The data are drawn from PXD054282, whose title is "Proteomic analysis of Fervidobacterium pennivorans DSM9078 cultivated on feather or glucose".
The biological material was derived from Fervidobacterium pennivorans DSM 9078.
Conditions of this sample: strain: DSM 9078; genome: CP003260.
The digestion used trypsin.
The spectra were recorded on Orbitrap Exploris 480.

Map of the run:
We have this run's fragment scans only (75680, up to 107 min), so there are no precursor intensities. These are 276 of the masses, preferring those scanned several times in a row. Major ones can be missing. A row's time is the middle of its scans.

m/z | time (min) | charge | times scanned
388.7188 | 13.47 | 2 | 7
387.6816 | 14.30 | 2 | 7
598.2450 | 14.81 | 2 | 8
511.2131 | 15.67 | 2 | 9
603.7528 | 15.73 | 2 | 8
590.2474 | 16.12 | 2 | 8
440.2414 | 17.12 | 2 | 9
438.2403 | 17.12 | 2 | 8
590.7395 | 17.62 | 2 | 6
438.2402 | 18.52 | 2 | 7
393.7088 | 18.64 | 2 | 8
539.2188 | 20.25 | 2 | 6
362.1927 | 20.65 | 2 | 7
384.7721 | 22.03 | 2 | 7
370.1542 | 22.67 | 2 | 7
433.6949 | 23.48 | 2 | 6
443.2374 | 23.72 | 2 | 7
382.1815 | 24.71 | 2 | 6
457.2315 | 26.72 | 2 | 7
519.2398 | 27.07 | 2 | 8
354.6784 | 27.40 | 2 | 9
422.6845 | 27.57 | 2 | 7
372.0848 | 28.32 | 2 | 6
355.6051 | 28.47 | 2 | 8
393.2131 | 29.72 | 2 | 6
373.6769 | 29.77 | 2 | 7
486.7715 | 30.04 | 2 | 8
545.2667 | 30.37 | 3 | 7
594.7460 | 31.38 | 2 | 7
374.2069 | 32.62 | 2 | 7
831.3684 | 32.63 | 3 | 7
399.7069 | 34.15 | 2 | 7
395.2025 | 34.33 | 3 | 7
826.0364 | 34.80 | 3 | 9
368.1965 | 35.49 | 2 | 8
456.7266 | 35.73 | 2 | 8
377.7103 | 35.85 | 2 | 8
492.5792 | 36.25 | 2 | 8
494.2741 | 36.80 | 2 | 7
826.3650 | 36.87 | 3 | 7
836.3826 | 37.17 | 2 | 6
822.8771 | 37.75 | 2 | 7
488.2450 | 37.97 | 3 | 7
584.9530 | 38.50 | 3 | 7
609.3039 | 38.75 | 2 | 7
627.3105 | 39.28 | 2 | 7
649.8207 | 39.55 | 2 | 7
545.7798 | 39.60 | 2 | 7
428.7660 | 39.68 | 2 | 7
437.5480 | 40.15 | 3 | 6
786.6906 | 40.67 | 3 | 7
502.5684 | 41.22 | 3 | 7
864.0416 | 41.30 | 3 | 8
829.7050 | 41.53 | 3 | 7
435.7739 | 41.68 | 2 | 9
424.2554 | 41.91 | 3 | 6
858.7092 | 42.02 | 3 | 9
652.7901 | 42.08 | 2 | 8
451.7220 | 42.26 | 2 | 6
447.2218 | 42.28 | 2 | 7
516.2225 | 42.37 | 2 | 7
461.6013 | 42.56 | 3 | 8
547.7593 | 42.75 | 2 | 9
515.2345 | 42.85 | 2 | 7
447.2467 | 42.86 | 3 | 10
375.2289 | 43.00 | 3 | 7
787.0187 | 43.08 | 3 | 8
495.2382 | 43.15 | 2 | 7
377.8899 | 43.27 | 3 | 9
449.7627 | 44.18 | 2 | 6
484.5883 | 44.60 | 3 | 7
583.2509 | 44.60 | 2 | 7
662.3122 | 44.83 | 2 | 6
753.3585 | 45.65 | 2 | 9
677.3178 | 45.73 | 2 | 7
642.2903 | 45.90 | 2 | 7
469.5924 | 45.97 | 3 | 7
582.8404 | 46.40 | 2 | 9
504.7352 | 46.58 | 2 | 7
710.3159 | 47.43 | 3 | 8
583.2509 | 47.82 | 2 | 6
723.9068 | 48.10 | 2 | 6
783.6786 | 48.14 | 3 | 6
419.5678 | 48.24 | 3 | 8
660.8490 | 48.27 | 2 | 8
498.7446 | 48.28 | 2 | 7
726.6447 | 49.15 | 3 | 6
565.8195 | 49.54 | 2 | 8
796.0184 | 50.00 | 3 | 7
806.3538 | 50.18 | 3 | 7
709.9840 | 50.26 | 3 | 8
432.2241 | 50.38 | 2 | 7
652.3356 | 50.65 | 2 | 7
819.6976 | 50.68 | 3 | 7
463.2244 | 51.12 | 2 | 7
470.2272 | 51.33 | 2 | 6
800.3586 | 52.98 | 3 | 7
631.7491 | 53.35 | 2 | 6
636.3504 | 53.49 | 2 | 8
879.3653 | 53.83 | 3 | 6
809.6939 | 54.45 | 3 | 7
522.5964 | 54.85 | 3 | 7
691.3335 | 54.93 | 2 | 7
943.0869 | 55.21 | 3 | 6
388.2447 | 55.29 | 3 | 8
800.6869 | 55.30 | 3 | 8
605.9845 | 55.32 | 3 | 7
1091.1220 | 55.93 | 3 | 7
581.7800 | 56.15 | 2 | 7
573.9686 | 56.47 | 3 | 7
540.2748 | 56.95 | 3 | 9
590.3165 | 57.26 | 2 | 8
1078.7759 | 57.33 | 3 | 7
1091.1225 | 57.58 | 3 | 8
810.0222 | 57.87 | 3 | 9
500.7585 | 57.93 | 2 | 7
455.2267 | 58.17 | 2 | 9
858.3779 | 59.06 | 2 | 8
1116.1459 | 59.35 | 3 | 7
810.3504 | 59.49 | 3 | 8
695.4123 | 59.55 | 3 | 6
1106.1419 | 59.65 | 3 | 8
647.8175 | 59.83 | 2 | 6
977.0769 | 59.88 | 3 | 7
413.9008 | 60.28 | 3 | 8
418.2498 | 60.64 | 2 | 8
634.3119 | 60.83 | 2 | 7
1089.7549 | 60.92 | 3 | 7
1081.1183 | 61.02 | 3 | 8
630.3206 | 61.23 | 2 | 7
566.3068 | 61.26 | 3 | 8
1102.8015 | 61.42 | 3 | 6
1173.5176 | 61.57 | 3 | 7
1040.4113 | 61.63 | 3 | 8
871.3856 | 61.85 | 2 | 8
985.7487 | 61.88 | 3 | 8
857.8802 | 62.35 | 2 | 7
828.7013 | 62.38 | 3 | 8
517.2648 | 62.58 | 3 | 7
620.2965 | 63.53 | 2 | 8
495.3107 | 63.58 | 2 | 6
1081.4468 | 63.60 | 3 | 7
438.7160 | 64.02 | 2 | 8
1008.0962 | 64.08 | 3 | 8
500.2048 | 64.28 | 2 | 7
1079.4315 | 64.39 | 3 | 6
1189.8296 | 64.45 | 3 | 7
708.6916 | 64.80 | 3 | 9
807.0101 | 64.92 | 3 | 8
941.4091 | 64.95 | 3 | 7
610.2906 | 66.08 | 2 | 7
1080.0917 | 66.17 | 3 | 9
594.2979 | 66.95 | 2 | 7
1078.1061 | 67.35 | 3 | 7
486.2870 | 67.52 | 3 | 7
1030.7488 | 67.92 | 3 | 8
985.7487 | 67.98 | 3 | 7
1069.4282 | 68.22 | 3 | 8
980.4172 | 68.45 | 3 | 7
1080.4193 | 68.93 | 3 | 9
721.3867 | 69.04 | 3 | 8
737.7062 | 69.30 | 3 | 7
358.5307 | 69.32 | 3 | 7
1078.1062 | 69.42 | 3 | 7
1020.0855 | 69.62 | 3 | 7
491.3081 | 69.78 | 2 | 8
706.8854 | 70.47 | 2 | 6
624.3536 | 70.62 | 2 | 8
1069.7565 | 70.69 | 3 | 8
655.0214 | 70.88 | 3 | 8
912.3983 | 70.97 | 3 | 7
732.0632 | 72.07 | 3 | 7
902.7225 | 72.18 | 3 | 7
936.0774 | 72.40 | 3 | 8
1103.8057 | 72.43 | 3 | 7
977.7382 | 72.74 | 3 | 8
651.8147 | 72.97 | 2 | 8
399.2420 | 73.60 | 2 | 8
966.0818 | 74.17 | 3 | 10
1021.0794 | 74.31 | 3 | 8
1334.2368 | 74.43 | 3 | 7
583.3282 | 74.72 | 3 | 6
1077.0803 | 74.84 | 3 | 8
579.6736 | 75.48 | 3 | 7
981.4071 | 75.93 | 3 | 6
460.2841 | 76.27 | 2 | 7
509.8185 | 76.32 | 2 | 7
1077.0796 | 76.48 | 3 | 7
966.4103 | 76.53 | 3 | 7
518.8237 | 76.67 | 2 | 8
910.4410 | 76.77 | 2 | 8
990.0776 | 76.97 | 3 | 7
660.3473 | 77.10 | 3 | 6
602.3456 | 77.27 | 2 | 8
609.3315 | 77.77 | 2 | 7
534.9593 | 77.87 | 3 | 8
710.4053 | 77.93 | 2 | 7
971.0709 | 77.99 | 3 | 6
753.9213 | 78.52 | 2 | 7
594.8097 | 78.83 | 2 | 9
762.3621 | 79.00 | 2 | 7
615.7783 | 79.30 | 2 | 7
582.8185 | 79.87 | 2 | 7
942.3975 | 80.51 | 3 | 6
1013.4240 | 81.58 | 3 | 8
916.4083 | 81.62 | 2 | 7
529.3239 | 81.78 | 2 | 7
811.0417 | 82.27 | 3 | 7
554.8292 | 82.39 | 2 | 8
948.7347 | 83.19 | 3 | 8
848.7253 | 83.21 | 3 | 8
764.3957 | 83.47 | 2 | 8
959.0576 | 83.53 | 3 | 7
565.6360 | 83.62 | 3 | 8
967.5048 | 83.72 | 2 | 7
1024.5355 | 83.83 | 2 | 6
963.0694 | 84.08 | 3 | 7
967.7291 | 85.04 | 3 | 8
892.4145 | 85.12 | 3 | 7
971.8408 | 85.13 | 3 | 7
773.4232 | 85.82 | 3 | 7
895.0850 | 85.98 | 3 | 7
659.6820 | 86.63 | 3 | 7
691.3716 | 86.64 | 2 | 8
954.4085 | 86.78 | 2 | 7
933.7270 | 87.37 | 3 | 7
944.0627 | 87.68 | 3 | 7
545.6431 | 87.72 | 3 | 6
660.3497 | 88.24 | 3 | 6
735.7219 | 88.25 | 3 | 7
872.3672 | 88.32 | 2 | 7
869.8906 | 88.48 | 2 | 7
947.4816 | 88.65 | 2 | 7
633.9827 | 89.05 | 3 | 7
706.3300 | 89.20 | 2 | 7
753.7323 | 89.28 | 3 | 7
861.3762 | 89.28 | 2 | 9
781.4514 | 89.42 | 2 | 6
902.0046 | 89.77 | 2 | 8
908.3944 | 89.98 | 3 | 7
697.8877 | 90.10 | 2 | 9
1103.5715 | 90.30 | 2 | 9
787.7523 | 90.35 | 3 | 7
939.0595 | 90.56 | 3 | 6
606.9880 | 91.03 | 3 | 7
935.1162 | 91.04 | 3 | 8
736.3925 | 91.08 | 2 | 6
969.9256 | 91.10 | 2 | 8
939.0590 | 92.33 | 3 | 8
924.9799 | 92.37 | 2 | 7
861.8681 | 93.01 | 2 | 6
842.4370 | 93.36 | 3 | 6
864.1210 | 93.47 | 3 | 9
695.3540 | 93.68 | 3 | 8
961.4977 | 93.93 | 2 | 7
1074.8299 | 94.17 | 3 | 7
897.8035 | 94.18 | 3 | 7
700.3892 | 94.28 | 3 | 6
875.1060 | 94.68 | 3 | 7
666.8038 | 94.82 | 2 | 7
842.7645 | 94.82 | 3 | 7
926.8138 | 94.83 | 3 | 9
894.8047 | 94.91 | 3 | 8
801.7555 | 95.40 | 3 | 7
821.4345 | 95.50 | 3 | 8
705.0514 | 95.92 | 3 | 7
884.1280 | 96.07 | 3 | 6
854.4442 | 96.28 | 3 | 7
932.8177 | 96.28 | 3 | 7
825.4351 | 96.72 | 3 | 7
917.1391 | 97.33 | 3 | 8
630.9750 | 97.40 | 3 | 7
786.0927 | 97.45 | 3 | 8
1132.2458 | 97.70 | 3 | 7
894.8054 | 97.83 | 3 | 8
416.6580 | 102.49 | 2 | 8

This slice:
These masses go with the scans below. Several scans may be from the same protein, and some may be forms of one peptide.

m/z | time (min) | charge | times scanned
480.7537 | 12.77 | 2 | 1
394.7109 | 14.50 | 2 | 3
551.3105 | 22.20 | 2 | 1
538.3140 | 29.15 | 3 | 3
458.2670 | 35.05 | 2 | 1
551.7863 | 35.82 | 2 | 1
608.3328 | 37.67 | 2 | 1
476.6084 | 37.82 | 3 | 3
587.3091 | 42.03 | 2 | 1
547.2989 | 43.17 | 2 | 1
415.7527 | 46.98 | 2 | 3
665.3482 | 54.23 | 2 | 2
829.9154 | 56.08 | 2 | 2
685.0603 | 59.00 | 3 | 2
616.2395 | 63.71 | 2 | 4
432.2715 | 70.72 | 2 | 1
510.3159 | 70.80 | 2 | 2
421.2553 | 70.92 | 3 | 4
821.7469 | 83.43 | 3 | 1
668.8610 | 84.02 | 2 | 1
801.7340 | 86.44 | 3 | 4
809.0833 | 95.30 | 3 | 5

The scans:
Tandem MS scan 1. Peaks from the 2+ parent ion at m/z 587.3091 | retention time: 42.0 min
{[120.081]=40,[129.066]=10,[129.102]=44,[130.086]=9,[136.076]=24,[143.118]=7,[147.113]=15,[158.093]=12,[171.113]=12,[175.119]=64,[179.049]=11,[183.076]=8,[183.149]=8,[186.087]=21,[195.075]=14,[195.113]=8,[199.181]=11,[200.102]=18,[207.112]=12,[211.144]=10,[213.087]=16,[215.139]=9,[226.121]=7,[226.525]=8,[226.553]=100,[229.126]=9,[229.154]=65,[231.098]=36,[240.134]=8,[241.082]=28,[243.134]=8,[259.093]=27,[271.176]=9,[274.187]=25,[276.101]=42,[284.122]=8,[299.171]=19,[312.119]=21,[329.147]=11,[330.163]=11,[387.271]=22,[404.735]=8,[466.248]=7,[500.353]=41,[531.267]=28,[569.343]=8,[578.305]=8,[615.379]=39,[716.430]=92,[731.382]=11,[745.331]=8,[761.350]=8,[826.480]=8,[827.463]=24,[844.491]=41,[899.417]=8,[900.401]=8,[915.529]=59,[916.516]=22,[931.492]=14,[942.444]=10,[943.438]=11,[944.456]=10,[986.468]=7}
Peptide call: EEAQTDLIVR 99%
Protein: Ferritin (Ferpe_0764, H9UBI8)
Annotated peaks: {"158.09": "y1-NH3", "175.12": "y1", "200.10": "internal AQ", "231.10": "a2", "241.08": "b2-H2O", "259.09": "b2", "274.19": "y2", "312.12": "b3-H2O", "329.15": "internal EAQ", "330.16": "internal TDL", "387.27": "y3", "500.35": "y4", "578.31": "precursor-H2O^2", "615.38": "y5", "716.43": "y6", "826.48": "y7-H2O", "827.46": "y7-NH3", "844.49": "y7", "915.53": "y8"}

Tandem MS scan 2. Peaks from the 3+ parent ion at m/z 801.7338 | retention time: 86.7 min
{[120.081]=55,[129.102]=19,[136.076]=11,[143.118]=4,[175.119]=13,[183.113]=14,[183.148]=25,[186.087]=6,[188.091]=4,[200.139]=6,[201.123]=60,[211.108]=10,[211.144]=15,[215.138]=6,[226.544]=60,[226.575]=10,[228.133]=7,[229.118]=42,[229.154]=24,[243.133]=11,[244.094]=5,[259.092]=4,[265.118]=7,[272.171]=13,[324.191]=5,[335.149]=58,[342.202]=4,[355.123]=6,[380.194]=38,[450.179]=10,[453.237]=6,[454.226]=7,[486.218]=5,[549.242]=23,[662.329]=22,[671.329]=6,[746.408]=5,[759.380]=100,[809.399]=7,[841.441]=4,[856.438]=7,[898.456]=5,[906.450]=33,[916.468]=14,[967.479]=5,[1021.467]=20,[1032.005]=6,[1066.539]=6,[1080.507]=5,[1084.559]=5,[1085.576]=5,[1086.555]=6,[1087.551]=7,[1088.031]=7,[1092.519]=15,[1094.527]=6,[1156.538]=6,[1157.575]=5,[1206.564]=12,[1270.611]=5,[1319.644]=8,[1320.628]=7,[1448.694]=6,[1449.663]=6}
Peptide call: EVIEENLKELNADFPIVDC[Carbamidomethyl]R 99%
Protein: Phosphotransacetylase (Ferpe_2063, H9UF16)
Annotated peaks: {"120.08": "immonium F", "175.12": "y1", "183.15": "internal PI-CO", "186.09": "internal NA", "200.14": "internal NL-CO", "201.12": "a2", "211.11": "b2-H2O", "211.14": "internal PI", "215.14": "internal IE-CO", "228.13": "internal NL", "229.12": "b2", "243.13": "internal IE", "244.09": "internal EN", "259.09": "internal EE", "324.19": "b3-H2O", "335.15": "y2", "342.20": "b3", "380.19": "y6^2", "450.18": "y3", "453.24": "b4-H2O", "486.22": "internal IEEN", "549.24": "y4", "662.33": "y5", "759.38": "y6", "809.40": "b7-H2O", "906.45": "y7", "1021.47": "y8", "1066.54": "b9-H2O", "1084.56": "b9", "1088.03": "y18^2", "1092.52": "y9", "1206.56": "y10", "1319.64": "y11", "1448.69": "y12"}

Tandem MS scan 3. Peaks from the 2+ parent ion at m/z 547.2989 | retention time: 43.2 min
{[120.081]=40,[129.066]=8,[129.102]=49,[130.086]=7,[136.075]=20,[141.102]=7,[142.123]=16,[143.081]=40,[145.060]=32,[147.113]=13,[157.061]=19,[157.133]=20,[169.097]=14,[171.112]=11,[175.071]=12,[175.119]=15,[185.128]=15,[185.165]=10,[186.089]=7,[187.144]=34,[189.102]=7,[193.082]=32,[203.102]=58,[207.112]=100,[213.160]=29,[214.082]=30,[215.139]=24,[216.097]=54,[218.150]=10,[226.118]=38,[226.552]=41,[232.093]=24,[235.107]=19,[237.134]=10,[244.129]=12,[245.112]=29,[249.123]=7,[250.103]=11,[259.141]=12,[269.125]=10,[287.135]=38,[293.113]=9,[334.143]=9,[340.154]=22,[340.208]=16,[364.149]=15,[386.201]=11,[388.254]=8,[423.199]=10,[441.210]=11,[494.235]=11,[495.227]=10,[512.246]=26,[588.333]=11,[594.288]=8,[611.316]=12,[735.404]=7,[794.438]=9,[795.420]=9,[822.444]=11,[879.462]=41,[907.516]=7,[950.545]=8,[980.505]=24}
Peptide call: ITGSFAEAVAK 99%
Protein: Putative gluconeogenesis factor (Ferpe_1471, H9UDE7)
Annotated peaks: {"120.08": "immonium F", "129.10": "y1-H2O", "130.09": "y1-NH3", "147.11": "y1", "187.14": "a2", "215.14": "b2", "218.15": "y2", "388.25": "y4", "588.33": "y6", "735.40": "y7", "879.46": "y9", "980.51": "y10"}

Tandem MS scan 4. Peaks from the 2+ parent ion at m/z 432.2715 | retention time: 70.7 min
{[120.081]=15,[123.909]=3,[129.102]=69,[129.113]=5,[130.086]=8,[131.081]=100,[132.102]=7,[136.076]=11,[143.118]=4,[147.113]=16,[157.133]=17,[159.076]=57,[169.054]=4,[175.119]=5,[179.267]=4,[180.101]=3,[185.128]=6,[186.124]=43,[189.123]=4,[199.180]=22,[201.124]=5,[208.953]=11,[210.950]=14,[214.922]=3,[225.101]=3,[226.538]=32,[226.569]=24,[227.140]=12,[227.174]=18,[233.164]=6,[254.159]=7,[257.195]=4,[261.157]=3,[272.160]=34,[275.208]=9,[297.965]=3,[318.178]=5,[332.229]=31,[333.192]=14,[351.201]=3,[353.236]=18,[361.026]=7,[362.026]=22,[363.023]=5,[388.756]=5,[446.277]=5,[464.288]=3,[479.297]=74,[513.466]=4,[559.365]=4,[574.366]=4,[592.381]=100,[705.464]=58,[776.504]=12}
Peptide call: SAILFGKK 99%
Protein: Phosphotransacetylase (Ferpe_2063, H9UF16)
Annotated peaks: {"120.08": "immonium F", "129.10": "y1-H2O", "130.09": "y1-NH3", "131.08": "a2", "147.11": "y1", "157.13": "internal AI-CO", "159.08": "b2", "185.13": "internal AI", "186.12": "internal GK", "199.18": "internal IL-CO", "227.17": "internal IL", "257.20": "y2-H2O", "272.16": "b3", "275.21": "y2", "318.18": "internal LFG", "332.23": "y3", "333.19": "internal FGK", "353.24": "y6^2", "388.76": "y7^2", "446.28": "internal LFGK", "479.30": "y4", "592.38": "y5", "705.46": "y6", "776.50": "y7"}

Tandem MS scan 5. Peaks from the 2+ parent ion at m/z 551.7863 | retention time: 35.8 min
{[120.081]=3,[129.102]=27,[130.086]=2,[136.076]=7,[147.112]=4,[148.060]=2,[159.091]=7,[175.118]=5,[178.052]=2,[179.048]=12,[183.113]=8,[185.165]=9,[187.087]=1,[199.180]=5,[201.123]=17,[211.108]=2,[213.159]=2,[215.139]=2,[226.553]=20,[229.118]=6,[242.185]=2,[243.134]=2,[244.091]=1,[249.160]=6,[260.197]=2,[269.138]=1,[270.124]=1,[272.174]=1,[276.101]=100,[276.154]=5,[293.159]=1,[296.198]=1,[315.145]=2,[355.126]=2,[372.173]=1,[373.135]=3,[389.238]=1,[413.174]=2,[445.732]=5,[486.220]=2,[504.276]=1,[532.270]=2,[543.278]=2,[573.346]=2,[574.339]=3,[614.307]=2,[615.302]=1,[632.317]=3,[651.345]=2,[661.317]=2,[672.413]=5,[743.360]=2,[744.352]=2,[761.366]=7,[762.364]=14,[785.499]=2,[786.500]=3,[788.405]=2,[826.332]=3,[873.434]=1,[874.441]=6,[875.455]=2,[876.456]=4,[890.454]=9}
Peptide call: EVIEENLKE 90%
Protein: Phosphotransacetylase (Ferpe_2063, H9UF16)
Annotated peaks: {"148.06": "y1", "201.12": "a2", "211.11": "b2-H2O", "229.12": "b2", "276.15": "y2", "389.24": "y3", "543.28": "precursor-NH3^2", "614.31": "y5-H2O", "615.30": "y5-NH3", "632.32": "y5", "743.36": "y6-H2O", "761.37": "y6", "874.44": "y7"}

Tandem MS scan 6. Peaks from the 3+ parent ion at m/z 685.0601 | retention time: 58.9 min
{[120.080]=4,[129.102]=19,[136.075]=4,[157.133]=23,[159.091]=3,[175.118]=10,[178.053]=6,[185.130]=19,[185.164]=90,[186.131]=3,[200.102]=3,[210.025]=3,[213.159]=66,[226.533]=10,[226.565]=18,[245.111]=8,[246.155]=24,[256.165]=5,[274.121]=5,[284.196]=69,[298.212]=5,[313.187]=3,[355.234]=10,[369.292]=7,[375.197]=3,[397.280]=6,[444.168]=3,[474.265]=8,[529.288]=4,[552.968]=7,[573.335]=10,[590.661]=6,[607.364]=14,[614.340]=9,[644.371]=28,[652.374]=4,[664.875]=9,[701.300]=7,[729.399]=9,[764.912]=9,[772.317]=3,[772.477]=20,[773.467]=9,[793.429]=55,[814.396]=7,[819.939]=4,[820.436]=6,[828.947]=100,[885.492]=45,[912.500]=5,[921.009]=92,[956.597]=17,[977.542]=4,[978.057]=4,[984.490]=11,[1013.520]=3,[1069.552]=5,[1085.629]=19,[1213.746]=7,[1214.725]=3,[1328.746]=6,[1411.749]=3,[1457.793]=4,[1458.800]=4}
Peptide call: VIAIAGAEDKEAIKAVVEAR 99%
Protein: Phosphotransacetylase (Ferpe_2063, H9UF16)
Annotated peaks: {"175.12": "y1", "185.16": "a2", "200.10": "internal AGA", "213.16": "b2", "246.16": "y2", "256.17": "internal AIA", "284.20": "b3", "298.21": "internal IAI", "313.19": "internal AIAG", "375.20": "y3", "397.28": "b4", "474.27": "y4", "573.34": "y5", "590.66": "y17^3", "607.36": "y11^2", "614.34": "y18^3", "644.37": "y6", "664.88": "y12^2", "729.40": "y13^2", "764.91": "y14^2", "793.43": "y15^2", "819.94": "y16-H2O^2", "820.44": "y16-NH3^2", "828.95": "y16^2", "885.49": "y17^2", "912.50": "y18-NH3^2", "921.01": "y18^2", "977.54": "y19^2", "1085.63": "y10", "1328.75": "y12", "1457.79": "y13", "1458.80": "y13+i"}

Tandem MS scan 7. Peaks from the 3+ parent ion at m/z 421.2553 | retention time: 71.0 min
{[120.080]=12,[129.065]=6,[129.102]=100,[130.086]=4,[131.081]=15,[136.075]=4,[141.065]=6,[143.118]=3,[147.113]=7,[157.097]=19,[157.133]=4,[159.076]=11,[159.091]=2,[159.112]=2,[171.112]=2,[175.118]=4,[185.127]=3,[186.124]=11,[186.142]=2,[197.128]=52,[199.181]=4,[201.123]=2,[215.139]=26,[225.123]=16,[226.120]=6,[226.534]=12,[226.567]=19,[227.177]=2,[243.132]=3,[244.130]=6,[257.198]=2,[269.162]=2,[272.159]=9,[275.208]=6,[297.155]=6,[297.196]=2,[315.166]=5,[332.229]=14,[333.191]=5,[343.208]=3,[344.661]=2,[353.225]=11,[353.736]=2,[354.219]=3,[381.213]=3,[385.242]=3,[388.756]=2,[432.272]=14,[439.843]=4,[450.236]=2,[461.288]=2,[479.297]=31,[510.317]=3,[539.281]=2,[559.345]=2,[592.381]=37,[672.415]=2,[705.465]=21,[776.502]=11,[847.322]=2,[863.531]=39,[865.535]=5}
Relative to scan 4, this peptide measures about 398.22 Da heavier. The peaks in common include scan 4's y1, y2, y3, y4, y5, y6, y7 and y7^2.
Peptide call: ELGVSAILFGKK 99%
Protein: Phosphotransacetylase (Ferpe_2063, H9UF16)
Annotated peaks: {"120.08": "immonium F", "129.10": "y1-H2O", "130.09": "y1-NH3", "131.08": "internal SA-CO", "141.07": "internal SA-H2O", "143.12": "internal LG-CO", "147.11": "y1", "157.10": "internal GV", "157.13": "internal AI-CO", "159.08": "internal SA", "171.11": "internal LG", "185.13": "internal AI", "186.12": "internal GK", "199.18": "internal IL-CO", "215.14": "a2", "225.12": "b2-H2O", "226.12": "internal GVS-H2O", "227.18": "internal IL", "243.13": "b2", "244.13": "internal GVS", "257.20": "y2-H2O", "272.16": "a3", "275.21": "y2", "315.17": "internal GVSA", "332.23": "y3", "333.19": "internal FGK", "381.21": "b4-H2O", "385.24": "internal SAIL", "388.76": "y7^2", "432.27": "y8^2", "461.29": "y4-H2O", "479.30": "y4", "510.32": "y10^2", "539.28": "b6-H2O", "592.38": "y5", "705.47": "y6", "776.50": "y7", "863.53": "y8"}

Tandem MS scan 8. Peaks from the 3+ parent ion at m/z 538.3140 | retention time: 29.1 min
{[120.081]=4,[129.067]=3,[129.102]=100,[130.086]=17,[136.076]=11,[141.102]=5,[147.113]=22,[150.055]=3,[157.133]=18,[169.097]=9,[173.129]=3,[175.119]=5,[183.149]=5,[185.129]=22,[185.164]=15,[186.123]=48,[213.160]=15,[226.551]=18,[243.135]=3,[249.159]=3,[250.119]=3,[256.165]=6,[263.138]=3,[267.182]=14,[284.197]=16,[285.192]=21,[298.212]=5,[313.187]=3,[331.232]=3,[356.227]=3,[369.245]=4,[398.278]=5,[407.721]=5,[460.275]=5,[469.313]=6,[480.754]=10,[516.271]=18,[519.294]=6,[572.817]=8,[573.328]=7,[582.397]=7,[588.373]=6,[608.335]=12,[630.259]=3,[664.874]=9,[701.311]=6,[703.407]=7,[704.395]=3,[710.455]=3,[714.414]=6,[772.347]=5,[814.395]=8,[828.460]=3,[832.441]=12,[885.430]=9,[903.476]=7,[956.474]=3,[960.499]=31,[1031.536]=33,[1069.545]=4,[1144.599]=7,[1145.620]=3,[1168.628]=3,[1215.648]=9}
Peptide call: GKVIAIAGAEDKEAIK 99%
Protein: Phosphotransacetylase (Ferpe_2063, H9UF16)
Annotated peaks: {"129.07": "internal AG", "129.10": "y1-H2O", "130.09": "y1-NH3", "147.11": "y1", "157.13": "internal IA-CO", "169.10": "b2-NH3", "185.13": "internal IA", "185.16": "internal VI-CO", "186.12": "b2", "213.16": "internal VI", "256.17": "internal AIA", "267.18": "b3-H2O", "284.20": "internal VIA", "285.19": "b3", "298.21": "internal IAI", "313.19": "internal AIAG", "331.23": "y3", "398.28": "b4", "407.72": "y7-H2O^2", "460.28": "y4", "469.31": "b5", "480.75": "y9^2", "516.27": "y10^2", "572.82": "y11^2", "582.40": "b6", "588.37": "y5", "608.34": "y12^2", "664.87": "y13^2", "703.41": "y6", "710.46": "b8", "714.41": "y14^2", "832.44": "y7", "903.48": "y8", "960.50": "y9", "1031.54": "y10", "1215.65": "y12"}

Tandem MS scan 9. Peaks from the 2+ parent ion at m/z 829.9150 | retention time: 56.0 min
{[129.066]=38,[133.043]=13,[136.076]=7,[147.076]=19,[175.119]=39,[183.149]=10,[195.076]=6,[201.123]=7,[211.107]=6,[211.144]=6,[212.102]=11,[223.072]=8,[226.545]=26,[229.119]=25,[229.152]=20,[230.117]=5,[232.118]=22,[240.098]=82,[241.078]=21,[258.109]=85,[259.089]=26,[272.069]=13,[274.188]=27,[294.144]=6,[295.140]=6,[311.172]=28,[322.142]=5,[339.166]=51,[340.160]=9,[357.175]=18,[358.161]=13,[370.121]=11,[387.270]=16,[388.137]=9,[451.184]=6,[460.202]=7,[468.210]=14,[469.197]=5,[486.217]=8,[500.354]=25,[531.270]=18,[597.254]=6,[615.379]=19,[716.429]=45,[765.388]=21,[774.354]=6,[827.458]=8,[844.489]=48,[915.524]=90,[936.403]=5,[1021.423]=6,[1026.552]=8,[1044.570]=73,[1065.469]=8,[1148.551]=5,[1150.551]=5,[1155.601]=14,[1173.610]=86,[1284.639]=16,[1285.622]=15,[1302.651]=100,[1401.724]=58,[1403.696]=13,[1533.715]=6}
Against scan 1, the neutral mass is about 485.21 Da heavier. Shared peaks include scan 1's y1, y2, y3, y4, y5, y6, y7 and y8.
Peptide call: EQVEEEAQTDLIVR 99%
Protein: Ferritin (Ferpe_0764, H9UBI8)
Annotated peaks: {"175.12": "y1", "201.12": "internal VE-CO", "211.11": "internal VE-H2O", "229.12": "internal VE", "230.12": "a2", "240.10": "b2-H2O", "241.08": "b2-NH3", "258.11": "b2", "274.19": "y2", "339.17": "b3-H2O", "357.18": "b3", "358.16": "internal VEE", "370.12": "internal EEE-H2O", "387.27": "y3", "388.14": "internal EEE", "468.21": "b4-H2O", "469.20": "b4-NH3", "486.22": "b4", "500.35": "y4", "597.25": "b5-H2O", "615.38": "y5", "716.43": "y6", "765.39": "y13^2", "827.46": "y7-NH3", "844.49": "y7", "915.52": "y8", "1026.55": "y9-H2O", "1044.57": "y9", "1155.60": "y10-H2O", "1173.61": "y10", "1284.64": "y11-H2O", "1285.62": "y11-NH3", "1302.65": "y11", "1401.72": "y12"}

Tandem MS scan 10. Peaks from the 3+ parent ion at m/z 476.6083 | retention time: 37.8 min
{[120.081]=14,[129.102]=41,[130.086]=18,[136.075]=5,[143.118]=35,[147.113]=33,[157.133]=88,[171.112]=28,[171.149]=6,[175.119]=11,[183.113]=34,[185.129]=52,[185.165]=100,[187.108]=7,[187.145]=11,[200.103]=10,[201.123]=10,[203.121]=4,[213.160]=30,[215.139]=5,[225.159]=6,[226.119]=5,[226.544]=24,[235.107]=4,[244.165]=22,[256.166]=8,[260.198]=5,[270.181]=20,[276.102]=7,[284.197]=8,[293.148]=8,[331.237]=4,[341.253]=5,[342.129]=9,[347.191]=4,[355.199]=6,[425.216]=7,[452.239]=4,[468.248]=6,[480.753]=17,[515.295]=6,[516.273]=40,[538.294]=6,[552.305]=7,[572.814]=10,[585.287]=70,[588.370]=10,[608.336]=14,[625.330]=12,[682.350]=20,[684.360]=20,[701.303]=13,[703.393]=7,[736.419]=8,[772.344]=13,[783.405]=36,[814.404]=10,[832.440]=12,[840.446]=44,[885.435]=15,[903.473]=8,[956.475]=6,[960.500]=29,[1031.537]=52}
Relative to scan 8, the neutral mass is about 185.12 Da lighter. The peaks in common include scan 8's y7, y8, y9, y9^2, y10, y10^2, y11^2 and y12^2. Shifted by that mass: that scan's b4 to 213.16 (b2 here), b5 to 284.20 (b3 here).
Peptide call: VIAIAGAEDKEAIK 99%
Protein: Phosphotransacetylase (Ferpe_2063, H9UF16)
Annotated peaks: {"129.10": "y1-H2O", "130.09": "y1-NH3", "147.11": "y1", "185.17": "a2", "200.10": "internal AGA", "213.16": "b2", "256.17": "internal AIA", "260.20": "y2", "284.20": "b3", "331.24": "y3", "452.24": "y8^2", "480.75": "y9^2", "516.27": "y10^2", "572.81": "y11^2", "588.37": "y5", "608.34": "y12^2", "703.39": "y6", "832.44": "y7", "840.45": "b9", "903.47": "y8", "960.50": "y9", "1031.54": "y10"}

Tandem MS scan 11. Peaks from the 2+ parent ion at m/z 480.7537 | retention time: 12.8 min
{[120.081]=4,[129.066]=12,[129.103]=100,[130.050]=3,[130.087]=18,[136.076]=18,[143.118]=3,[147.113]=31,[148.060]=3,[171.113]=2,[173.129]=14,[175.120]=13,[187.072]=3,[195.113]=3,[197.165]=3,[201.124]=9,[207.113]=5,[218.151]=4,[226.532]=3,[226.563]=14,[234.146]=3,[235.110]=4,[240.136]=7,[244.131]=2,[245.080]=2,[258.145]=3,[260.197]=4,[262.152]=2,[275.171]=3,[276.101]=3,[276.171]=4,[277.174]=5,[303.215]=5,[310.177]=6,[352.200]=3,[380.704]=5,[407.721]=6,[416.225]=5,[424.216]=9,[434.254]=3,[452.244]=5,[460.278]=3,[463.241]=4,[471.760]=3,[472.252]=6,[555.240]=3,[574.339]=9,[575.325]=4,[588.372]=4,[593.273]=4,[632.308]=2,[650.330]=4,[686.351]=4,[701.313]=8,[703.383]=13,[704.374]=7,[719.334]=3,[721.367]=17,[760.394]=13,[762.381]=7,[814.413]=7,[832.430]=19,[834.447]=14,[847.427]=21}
Against scan 10, the neutral mass is about 467.31 Da lighter. Recurring here: scan 10's y1, y2, y5 and y8^2.
Peptide call: GAEDKEAIK 99%
Protein: Phosphotransacetylase (Ferpe_2063, H9UF16)
Annotated peaks: {"129.07": "b2", "129.10": "y1-H2O", "130.09": "y1-NH3", "147.11": "y1", "260.20": "y2", "352.20": "y6^2", "407.72": "y7-H2O^2", "452.24": "y8^2", "460.28": "y4", "588.37": "y5", "701.31": "b7"}

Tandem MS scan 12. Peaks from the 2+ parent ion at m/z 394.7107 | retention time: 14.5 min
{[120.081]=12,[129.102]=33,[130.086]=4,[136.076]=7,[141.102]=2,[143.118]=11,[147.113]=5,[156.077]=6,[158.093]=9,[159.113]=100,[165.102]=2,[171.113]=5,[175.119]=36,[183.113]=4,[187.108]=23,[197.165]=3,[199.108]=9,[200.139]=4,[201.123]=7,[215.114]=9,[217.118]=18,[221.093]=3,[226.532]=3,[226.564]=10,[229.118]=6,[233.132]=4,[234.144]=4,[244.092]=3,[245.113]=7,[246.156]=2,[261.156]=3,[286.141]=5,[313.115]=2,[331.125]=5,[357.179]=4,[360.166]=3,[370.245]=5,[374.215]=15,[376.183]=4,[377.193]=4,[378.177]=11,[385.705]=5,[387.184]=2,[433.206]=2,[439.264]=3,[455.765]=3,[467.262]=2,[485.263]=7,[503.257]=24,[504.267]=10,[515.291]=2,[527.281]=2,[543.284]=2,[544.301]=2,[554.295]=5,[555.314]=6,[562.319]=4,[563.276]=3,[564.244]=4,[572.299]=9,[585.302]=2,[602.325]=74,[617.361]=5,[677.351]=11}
Peptide call: KLQDSPT 35%; anything else 65%
Protein: Ferritin (Ferpe_0764, H9UBI8), if the peptide is right
Annotated peaks: {"199.11": "y2-H2O", "217.12": "y2", "286.14": "y3-H2O", "370.25": "b3", "385.71": "precursor-H2O^2", "467.26": "b4-H2O", "485.26": "b4", "554.30": "b5-H2O", "572.30": "b5"}

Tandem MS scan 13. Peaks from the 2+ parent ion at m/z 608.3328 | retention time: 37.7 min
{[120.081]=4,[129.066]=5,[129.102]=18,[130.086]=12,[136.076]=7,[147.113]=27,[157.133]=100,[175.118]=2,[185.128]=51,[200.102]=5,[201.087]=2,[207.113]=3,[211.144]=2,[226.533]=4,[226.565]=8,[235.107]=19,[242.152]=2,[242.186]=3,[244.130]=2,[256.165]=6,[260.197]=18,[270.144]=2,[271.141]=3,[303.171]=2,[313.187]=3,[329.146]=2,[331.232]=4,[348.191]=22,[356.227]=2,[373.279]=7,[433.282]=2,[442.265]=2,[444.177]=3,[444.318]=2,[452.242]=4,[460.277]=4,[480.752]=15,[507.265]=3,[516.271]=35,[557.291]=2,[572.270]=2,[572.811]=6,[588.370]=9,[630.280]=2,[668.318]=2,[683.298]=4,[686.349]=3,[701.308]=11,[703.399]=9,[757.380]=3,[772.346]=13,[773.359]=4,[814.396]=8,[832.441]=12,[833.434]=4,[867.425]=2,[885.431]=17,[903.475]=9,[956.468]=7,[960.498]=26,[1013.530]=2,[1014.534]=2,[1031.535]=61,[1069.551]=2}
Against scan 10, the neutral mass is about 212.15 Da lighter. Recurring here: scan 10's y7, y8, y8^2, y9, y9^2, y10, y10^2 and y11^2.
Peptide call: AIAGAEDKEAIK 99%
Protein: Phosphotransacetylase (Ferpe_2063, H9UF16)
Annotated peaks: {"129.07": "internal AG", "129.10": "y1-H2O", "130.09": "y1-NH3", "147.11": "y1", "157.13": "a2", "185.13": "b2", "200.10": "internal AGA", "201.09": "internal AE", "242.19": "y2-H2O", "244.13": "internal DK", "256.17": "b3", "260.20": "y2", "313.19": "b4", "329.15": "internal AGAE", "331.23": "y3", "442.27": "y4-H2O", "452.24": "y8^2", "460.28": "y4", "480.75": "y9^2", "507.27": "y10-H2O^2", "516.27": "y10^2", "572.81": "y11^2", "588.37": "y5", "703.40": "y6", "832.44": "y7", "867.43": "b9-H2O", "885.43": "b9", "903.48": "y8", "956.47": "b10", "960.50": "y9", "1013.53": "y10-H2O", "1014.53": "y10-H2O+i", "1031.54": "y10", "1069.55": "b11"}

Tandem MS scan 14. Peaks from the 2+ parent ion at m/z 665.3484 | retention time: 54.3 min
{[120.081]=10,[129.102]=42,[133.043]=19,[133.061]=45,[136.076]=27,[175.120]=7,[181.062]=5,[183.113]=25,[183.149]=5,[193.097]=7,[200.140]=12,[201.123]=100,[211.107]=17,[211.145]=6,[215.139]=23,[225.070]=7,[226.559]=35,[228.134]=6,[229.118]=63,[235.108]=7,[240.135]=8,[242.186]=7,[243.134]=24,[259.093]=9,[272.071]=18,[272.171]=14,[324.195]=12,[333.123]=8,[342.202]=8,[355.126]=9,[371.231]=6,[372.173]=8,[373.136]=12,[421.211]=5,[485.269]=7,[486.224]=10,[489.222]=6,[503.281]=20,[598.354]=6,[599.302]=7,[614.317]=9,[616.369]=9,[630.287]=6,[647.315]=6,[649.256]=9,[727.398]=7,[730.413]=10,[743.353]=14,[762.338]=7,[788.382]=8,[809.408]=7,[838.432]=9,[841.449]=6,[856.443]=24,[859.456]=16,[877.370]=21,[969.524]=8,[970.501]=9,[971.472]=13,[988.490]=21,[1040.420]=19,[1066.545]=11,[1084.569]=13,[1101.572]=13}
Against scan 5, the neutral mass is about 227.12 Da heavier. Shared peaks include that scan's b2. Moved by the same mass: scan 5's y2 to 503.28 (y4 here), y3 to 616.37 (y5 here), y5 to 859.46 (y7 here), y6 to 988.49 (y8 here), y7 to 1101.57 (y9 here).
Peptide call: EVIEENLKELN 99%
Protein: Phosphotransacetylase (Ferpe_2063, H9UF16)
Annotated peaks: {"133.06": "y1", "201.12": "a2", "211.11": "b2-H2O", "215.14": "internal IE-CO", "228.13": "y2-H2O", "229.12": "b2", "242.19": "internal LK", "243.13": "internal IE", "259.09": "internal EE", "324.20": "b3-H2O", "342.20": "b3", "355.13": "internal EEN-H2O", "371.23": "internal LKE", "373.14": "internal EEN", "485.27": "y4-H2O", "503.28": "y4", "598.35": "y5-H2O", "616.37": "y5", "730.41": "y6", "809.41": "b7-H2O", "841.45": "y7-H2O", "859.46": "y7", "970.50": "y8-H2O", "971.47": "y8-NH3", "988.49": "y8", "1066.55": "b9-H2O", "1084.57": "b9", "1101.57": "y9"}

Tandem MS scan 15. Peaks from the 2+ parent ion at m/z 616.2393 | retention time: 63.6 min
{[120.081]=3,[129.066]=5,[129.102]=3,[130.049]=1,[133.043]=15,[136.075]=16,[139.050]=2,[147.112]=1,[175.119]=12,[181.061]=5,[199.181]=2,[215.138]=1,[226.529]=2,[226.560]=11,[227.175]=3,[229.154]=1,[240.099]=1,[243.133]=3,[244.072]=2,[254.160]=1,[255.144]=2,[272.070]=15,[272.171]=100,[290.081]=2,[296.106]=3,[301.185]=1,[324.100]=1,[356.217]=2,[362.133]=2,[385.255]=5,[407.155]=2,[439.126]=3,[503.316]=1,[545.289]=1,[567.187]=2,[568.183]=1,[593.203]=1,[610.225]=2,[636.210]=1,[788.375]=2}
Peptide call: no confident match

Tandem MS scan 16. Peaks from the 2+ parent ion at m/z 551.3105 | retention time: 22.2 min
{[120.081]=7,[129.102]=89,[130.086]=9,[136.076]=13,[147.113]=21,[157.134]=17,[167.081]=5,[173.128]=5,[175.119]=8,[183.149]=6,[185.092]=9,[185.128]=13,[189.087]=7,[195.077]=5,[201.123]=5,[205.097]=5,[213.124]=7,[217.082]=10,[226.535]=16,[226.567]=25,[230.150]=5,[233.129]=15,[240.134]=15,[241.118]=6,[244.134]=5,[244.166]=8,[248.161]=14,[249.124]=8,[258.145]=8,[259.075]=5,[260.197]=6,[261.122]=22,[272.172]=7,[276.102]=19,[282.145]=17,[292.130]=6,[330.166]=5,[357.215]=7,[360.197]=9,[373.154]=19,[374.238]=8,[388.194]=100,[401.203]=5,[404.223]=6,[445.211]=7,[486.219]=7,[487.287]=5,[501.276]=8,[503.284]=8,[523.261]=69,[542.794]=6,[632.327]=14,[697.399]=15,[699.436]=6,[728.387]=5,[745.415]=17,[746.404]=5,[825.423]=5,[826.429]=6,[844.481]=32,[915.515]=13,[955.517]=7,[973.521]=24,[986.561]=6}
Peptide call: KEVIEENLK 99%
Protein: Phosphotransacetylase (Ferpe_2063, H9UF16)
Annotated peaks: {"129.10": "y1-H2O", "130.09": "y1-NH3", "147.11": "y1", "230.15": "a2", "240.13": "b2-H2O", "241.12": "b2-NH3", "258.15": "b2", "260.20": "y2", "357.22": "b3", "374.24": "y3", "486.22": "internal IEEN", "503.28": "y4", "542.79": "precursor-NH3^2", "632.33": "y5", "728.39": "b6", "745.42": "y6", "844.48": "y7", "955.52": "b8", "973.52": "y8"}

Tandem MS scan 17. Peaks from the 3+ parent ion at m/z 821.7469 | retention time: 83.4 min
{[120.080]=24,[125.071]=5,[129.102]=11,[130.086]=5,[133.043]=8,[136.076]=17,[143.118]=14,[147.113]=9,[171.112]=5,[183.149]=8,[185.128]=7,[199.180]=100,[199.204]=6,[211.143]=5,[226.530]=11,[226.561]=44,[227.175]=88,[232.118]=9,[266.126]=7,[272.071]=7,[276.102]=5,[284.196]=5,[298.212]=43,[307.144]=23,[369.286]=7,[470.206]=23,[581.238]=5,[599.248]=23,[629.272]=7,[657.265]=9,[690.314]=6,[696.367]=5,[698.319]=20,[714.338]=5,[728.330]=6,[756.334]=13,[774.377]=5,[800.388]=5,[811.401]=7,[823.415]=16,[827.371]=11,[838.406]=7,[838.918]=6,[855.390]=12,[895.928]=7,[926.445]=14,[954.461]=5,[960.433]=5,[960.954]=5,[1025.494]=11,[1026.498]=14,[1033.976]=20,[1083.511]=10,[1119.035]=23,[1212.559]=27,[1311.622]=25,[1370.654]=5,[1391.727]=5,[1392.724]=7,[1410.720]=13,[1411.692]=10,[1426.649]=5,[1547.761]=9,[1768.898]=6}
Peptide call: LLAVFEDGAHVVGETNIVEYC[Carbamidomethyl]K 99%
Protein: Putative gluconeogenesis factor (Ferpe_1471, H9UDE7)
Annotated peaks: {"120.08": "immonium F", "129.10": "y1-H2O", "130.09": "y1-NH3", "133.04": "immonium C(cam)", "136.08": "immonium Y", "143.12": "internal AV-CO", "147.11": "y1", "171.11": "internal AV", "185.13": "internal LA", "199.18": "a2", "227.18": "b2", "266.13": "internal GAH", "284.20": "internal LAV", "298.21": "b3", "307.14": "y2", "470.21": "y3", "581.24": "y4-H2O", "599.25": "y4", "698.32": "y5", "774.38": "y13^2", "811.40": "y6", "838.41": "y15^2", "895.93": "y16^2", "960.43": "y17^2", "1026.50": "y8", "1033.98": "y18^2", "1083.51": "y19^2", "1119.04": "y20^2", "1212.56": "y10", "1311.62": "y11", "1547.76": "y13"}

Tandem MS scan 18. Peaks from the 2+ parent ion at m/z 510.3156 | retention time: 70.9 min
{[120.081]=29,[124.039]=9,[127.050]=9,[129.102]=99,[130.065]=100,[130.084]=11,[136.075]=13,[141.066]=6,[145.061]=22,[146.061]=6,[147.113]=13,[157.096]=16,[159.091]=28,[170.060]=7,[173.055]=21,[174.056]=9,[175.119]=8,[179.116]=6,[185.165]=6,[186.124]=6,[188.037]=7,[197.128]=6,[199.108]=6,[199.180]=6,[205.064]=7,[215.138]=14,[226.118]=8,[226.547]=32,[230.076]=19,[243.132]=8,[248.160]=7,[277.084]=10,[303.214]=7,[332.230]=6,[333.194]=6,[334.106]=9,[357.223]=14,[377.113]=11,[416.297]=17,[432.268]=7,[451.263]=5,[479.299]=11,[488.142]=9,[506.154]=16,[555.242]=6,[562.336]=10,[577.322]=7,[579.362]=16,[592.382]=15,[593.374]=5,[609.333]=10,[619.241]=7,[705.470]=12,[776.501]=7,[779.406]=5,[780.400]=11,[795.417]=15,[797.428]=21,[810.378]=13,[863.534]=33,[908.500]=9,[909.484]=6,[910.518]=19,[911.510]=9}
Against scan 4, this peptide measures about 156.09 Da heavier. The peaks in common include scan 4's y1, y3, y4, y5, y6 and y7.
Peptide call: GVSAILFGKK 99%
Protein: Phosphotransacetylase (Ferpe_2063, H9UF16)
Annotated peaks: {"120.08": "immonium F", "129.10": "a2", "130.08": "y1-NH3", "147.11": "y1", "157.10": "b2", "226.12": "b3-H2O", "332.23": "y3", "333.19": "internal FGK", "432.27": "y8^2", "479.30": "y4", "592.38": "y5", "705.47": "y6", "776.50": "y7", "863.53": "y8"}

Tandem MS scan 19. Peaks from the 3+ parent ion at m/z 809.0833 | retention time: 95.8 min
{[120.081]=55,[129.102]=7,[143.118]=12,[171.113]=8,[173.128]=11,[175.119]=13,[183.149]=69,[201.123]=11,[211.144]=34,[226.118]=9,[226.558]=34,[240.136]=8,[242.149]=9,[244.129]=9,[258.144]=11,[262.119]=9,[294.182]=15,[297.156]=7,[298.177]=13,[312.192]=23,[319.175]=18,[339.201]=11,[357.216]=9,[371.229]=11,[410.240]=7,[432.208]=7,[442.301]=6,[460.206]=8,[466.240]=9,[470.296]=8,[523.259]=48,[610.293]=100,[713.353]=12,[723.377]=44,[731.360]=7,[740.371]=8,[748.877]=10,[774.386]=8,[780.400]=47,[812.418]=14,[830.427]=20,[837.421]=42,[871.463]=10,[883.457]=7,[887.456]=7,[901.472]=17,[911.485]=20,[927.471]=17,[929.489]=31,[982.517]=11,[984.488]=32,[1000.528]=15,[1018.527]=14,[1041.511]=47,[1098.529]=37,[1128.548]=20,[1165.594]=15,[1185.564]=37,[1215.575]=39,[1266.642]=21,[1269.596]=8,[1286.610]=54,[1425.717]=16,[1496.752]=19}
Peptide call: unidentified

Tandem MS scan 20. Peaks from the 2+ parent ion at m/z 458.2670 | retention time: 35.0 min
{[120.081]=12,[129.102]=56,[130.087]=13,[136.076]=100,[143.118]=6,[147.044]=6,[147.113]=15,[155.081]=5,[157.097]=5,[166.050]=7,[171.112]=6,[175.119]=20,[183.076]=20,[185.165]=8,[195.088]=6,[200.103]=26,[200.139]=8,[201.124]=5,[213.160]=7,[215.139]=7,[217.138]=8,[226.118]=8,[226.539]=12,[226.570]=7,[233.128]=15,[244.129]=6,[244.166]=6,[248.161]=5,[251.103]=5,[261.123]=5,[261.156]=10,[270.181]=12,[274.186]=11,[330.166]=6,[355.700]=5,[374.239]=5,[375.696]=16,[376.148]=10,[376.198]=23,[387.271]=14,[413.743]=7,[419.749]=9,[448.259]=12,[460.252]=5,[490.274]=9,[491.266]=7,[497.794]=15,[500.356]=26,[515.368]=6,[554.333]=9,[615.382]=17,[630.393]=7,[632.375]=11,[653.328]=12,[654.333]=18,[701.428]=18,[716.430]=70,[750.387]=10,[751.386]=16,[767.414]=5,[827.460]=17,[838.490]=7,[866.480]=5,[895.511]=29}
Compared with scan 1, the neutral mass is about 258.08 Da lighter. Shared peaks include scan 1's y1, y2, y3, y4, y5 and y6.
Peptide call: AQTDLIVR 99%
Protein: Ferritin (Ferpe_0764, H9UBI8)
Annotated peaks: {"175.12": "y1", "183.08": "b2-NH3", "200.10": "b2", "274.19": "y2", "330.17": "internal TDL", "387.27": "y3", "413.74": "y7-H2O^2", "500.36": "y4", "615.38": "y5", "716.43": "y6", "827.46": "y7-NH3"}

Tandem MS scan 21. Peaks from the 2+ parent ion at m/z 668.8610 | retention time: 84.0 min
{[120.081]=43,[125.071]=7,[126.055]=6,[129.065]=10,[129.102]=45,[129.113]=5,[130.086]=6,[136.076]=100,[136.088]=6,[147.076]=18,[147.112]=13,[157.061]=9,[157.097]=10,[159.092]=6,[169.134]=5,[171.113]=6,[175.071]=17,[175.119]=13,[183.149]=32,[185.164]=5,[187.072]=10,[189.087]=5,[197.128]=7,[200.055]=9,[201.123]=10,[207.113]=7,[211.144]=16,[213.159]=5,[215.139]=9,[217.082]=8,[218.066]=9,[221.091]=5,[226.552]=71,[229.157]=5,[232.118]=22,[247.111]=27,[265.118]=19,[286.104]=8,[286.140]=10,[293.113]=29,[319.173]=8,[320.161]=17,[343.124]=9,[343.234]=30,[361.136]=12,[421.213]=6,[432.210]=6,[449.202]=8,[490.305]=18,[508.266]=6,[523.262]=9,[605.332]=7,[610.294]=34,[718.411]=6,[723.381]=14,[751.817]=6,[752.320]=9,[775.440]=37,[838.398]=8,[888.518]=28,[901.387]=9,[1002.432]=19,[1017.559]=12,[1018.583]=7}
Peptide call: GVYEIGIDFPVK 99%
Protein: Diguanylate cyclase (GGDEF) domain-containing protein (Ferpe_0420, H9UAL7)
Annotated peaks: {"120.08": "immonium F", "129.10": "a2", "130.09": "y1-NH3", "136.08": "immonium Y", "147.11": "y1", "157.10": "b2", "229.16": "y2-NH3", "286.14": "internal GID", "320.16": "b3", "343.23": "y3", "449.20": "b4", "490.31": "y4", "605.33": "y5", "718.41": "y6", "775.44": "y7", "888.52": "y8", "1017.56": "y9"}

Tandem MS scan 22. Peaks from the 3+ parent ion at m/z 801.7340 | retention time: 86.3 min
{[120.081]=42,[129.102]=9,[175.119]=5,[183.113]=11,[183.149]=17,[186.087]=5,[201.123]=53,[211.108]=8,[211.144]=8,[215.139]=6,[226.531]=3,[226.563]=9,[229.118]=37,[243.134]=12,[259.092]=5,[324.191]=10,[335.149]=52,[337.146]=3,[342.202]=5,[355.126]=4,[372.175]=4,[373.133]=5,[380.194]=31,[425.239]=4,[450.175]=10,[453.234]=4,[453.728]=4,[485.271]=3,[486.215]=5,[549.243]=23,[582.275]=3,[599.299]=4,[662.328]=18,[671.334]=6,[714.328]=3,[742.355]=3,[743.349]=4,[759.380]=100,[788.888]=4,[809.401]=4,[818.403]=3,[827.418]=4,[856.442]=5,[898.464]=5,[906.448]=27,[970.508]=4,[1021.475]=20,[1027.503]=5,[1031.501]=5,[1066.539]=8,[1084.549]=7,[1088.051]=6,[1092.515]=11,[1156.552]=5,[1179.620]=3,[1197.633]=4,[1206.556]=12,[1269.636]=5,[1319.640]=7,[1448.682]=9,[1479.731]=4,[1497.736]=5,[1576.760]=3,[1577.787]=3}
The same precursor as scan 2 and at about the same time. The peaks in common include scan 2's y6, y6^2, y7, y8, y9, y10, y11 and y12.
Peptide call: EVIEENLKELNADFPIVDC[Carbamidomethyl]R 99%
Protein: Phosphotransacetylase (Ferpe_2063, H9UF16)
Annotated peaks: {"120.08": "immonium F", "175.12": "y1", "183.15": "internal PI-CO", "186.09": "internal NA", "201.12": "a2", "211.11": "b2-H2O", "211.14": "internal PI", "215.14": "internal IE-CO", "229.12": "b2", "243.13": "internal IE", "259.09": "internal EE", "324.19": "b3-H2O", "335.15": "y2", "342.20": "b3", "355.13": "internal EEN-H2O", "372.18": "internal IEE", "373.13": "internal EEN", "380.19": "y6^2", "425.24": "internal PIVD", "450.18": "y3", "453.23": "b4-H2O", "453.73": "y7^2", "485.27": "internal ENLK", "486.22": "internal IEEN", "549.24": "y4", "582.28": "b5-H2O", "662.33": "y5", "714.33": "b6", "742.36": "y6-NH3", "759.38": "y6", "788.89": "y13^2", "809.40": "b7-H2O", "827.42": "b7", "906.45": "y7", "1021.48": "y8", "1031.50": "y17^2", "1066.54": "b9-H2O", "1084.55": "b9", "1092.52": "y9", "1179.62": "b10-H2O", "1197.63": "b10", "1206.56": "y10", "1319.64": "y11", "1448.68": "y12", "1479.73": "b13-H2O", "1497.74": "b13"}

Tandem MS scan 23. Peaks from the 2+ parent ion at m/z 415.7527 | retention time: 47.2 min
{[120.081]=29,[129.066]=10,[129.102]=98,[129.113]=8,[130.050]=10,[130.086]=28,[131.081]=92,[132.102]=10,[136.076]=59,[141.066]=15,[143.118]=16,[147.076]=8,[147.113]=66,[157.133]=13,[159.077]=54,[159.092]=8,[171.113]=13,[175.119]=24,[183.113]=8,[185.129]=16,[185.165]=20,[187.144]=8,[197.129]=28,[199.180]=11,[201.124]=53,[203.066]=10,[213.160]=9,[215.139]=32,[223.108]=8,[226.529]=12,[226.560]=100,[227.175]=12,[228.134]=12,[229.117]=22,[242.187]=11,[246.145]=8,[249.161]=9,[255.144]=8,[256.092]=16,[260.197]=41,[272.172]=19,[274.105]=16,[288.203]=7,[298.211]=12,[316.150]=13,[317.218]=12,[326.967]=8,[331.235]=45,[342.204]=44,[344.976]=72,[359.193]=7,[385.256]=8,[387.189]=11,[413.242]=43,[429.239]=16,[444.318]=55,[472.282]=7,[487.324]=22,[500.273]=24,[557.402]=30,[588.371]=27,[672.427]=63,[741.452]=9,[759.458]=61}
Peptide call: ASDILAIK 99%
Protein: Putative gluconeogenesis factor (Ferpe_1471, H9UDE7)
Annotated peaks: {"129.10": "y1-H2O", "130.09": "y1-NH3", "131.08": "a2", "141.07": "b2-H2O", "147.11": "y1", "159.08": "b2", "242.19": "y2-H2O", "256.09": "b3-H2O", "260.20": "y2", "274.11": "b3", "298.21": "internal ILA", "316.15": "internal SDI", "331.24": "y3", "342.20": "internal DIL", "359.19": "a4", "387.19": "b4", "413.24": "internal DILA", "444.32": "y4", "500.27": "b5", "557.40": "y5", "672.43": "y6", "741.45": "y7-H2O", "759.46": "y7"}

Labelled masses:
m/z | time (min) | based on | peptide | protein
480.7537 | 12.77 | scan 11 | GAEDKEAIK | Phosphotransacetylase (H9UF16)
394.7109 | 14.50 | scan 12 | KLQDSPT (only a guess) | Ferritin (H9UBI8), if the peptide is right
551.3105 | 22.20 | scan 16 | KEVIEENLK | Phosphotransacetylase (H9UF16)
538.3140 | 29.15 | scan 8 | GKVIAIAGAEDKEAIK | Phosphotransacetylase (H9UF16)
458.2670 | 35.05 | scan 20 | AQTDLIVR | Ferritin (H9UBI8)
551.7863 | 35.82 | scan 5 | EVIEENLKE | Phosphotransacetylase (H9UF16)
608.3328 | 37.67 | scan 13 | AIAGAEDKEAIK | Phosphotransacetylase (H9UF16)
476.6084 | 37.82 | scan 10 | VIAIAGAEDKEAIK | Phosphotransacetylase (H9UF16)
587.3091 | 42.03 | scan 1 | EEAQTDLIVR | Ferritin (H9UBI8)
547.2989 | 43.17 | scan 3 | ITGSFAEAVAK | Putative gluconeogenesis factor (H9UDE7)
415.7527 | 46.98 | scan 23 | ASDILAIK | Putative gluconeogenesis factor (H9UDE7)
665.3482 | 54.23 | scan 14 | EVIEENLKELN | Phosphotransacetylase (H9UF16)
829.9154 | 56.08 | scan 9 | EQVEEEAQTDLIVR | Ferritin (H9UBI8)
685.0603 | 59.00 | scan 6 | VIAIAGAEDKEAIKAVVEAR | Phosphotransacetylase (H9UF16)
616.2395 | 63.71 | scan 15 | unknown | -
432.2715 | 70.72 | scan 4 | SAILFGKK | Phosphotransacetylase (H9UF16)
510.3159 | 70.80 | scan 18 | GVSAILFGKK | Phosphotransacetylase (H9UF16)
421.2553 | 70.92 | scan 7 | ELGVSAILFGKK | Phosphotransacetylase (H9UF16)
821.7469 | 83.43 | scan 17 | LLAVFEDGAHVVGETNIVEYC[Carbamidomethyl]K | Putative gluconeogenesis factor (H9UDE7)
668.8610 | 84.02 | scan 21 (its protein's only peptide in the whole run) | GVYEIGIDFPVK | Diguanylate cyclase (GGDEF) domain-containing protein (H9UAL7) (rests on one peptide)
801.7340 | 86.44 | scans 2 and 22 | EVIEENLKELNADFPIVDC[Carbamidomethyl]R | Phosphotransacetylase (H9UF16)
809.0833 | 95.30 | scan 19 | unknown | -

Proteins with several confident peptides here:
- Scans 1, 9 and 20: 3 peptides of Ferritin (Ferpe_0764, H9UBI8). These scans cover residues 125-138 of its 161 residues. Scan 12 may belong here too.
- Scans 2, 4, 5, 6, 7, 8, 10, 11, 13, 14, 16, 18 and 22: 12 peptides of Phosphotransacetylase (Ferpe_2063, H9UF16). These scans cover residues 16-69 of its 293 residues.
- Scans 3, 17 and 23: 3 peptides of Putative gluconeogenesis factor (Ferpe_1471, H9UDE7). These scans cover residues 97-115 and 128-149 of its 329 residues.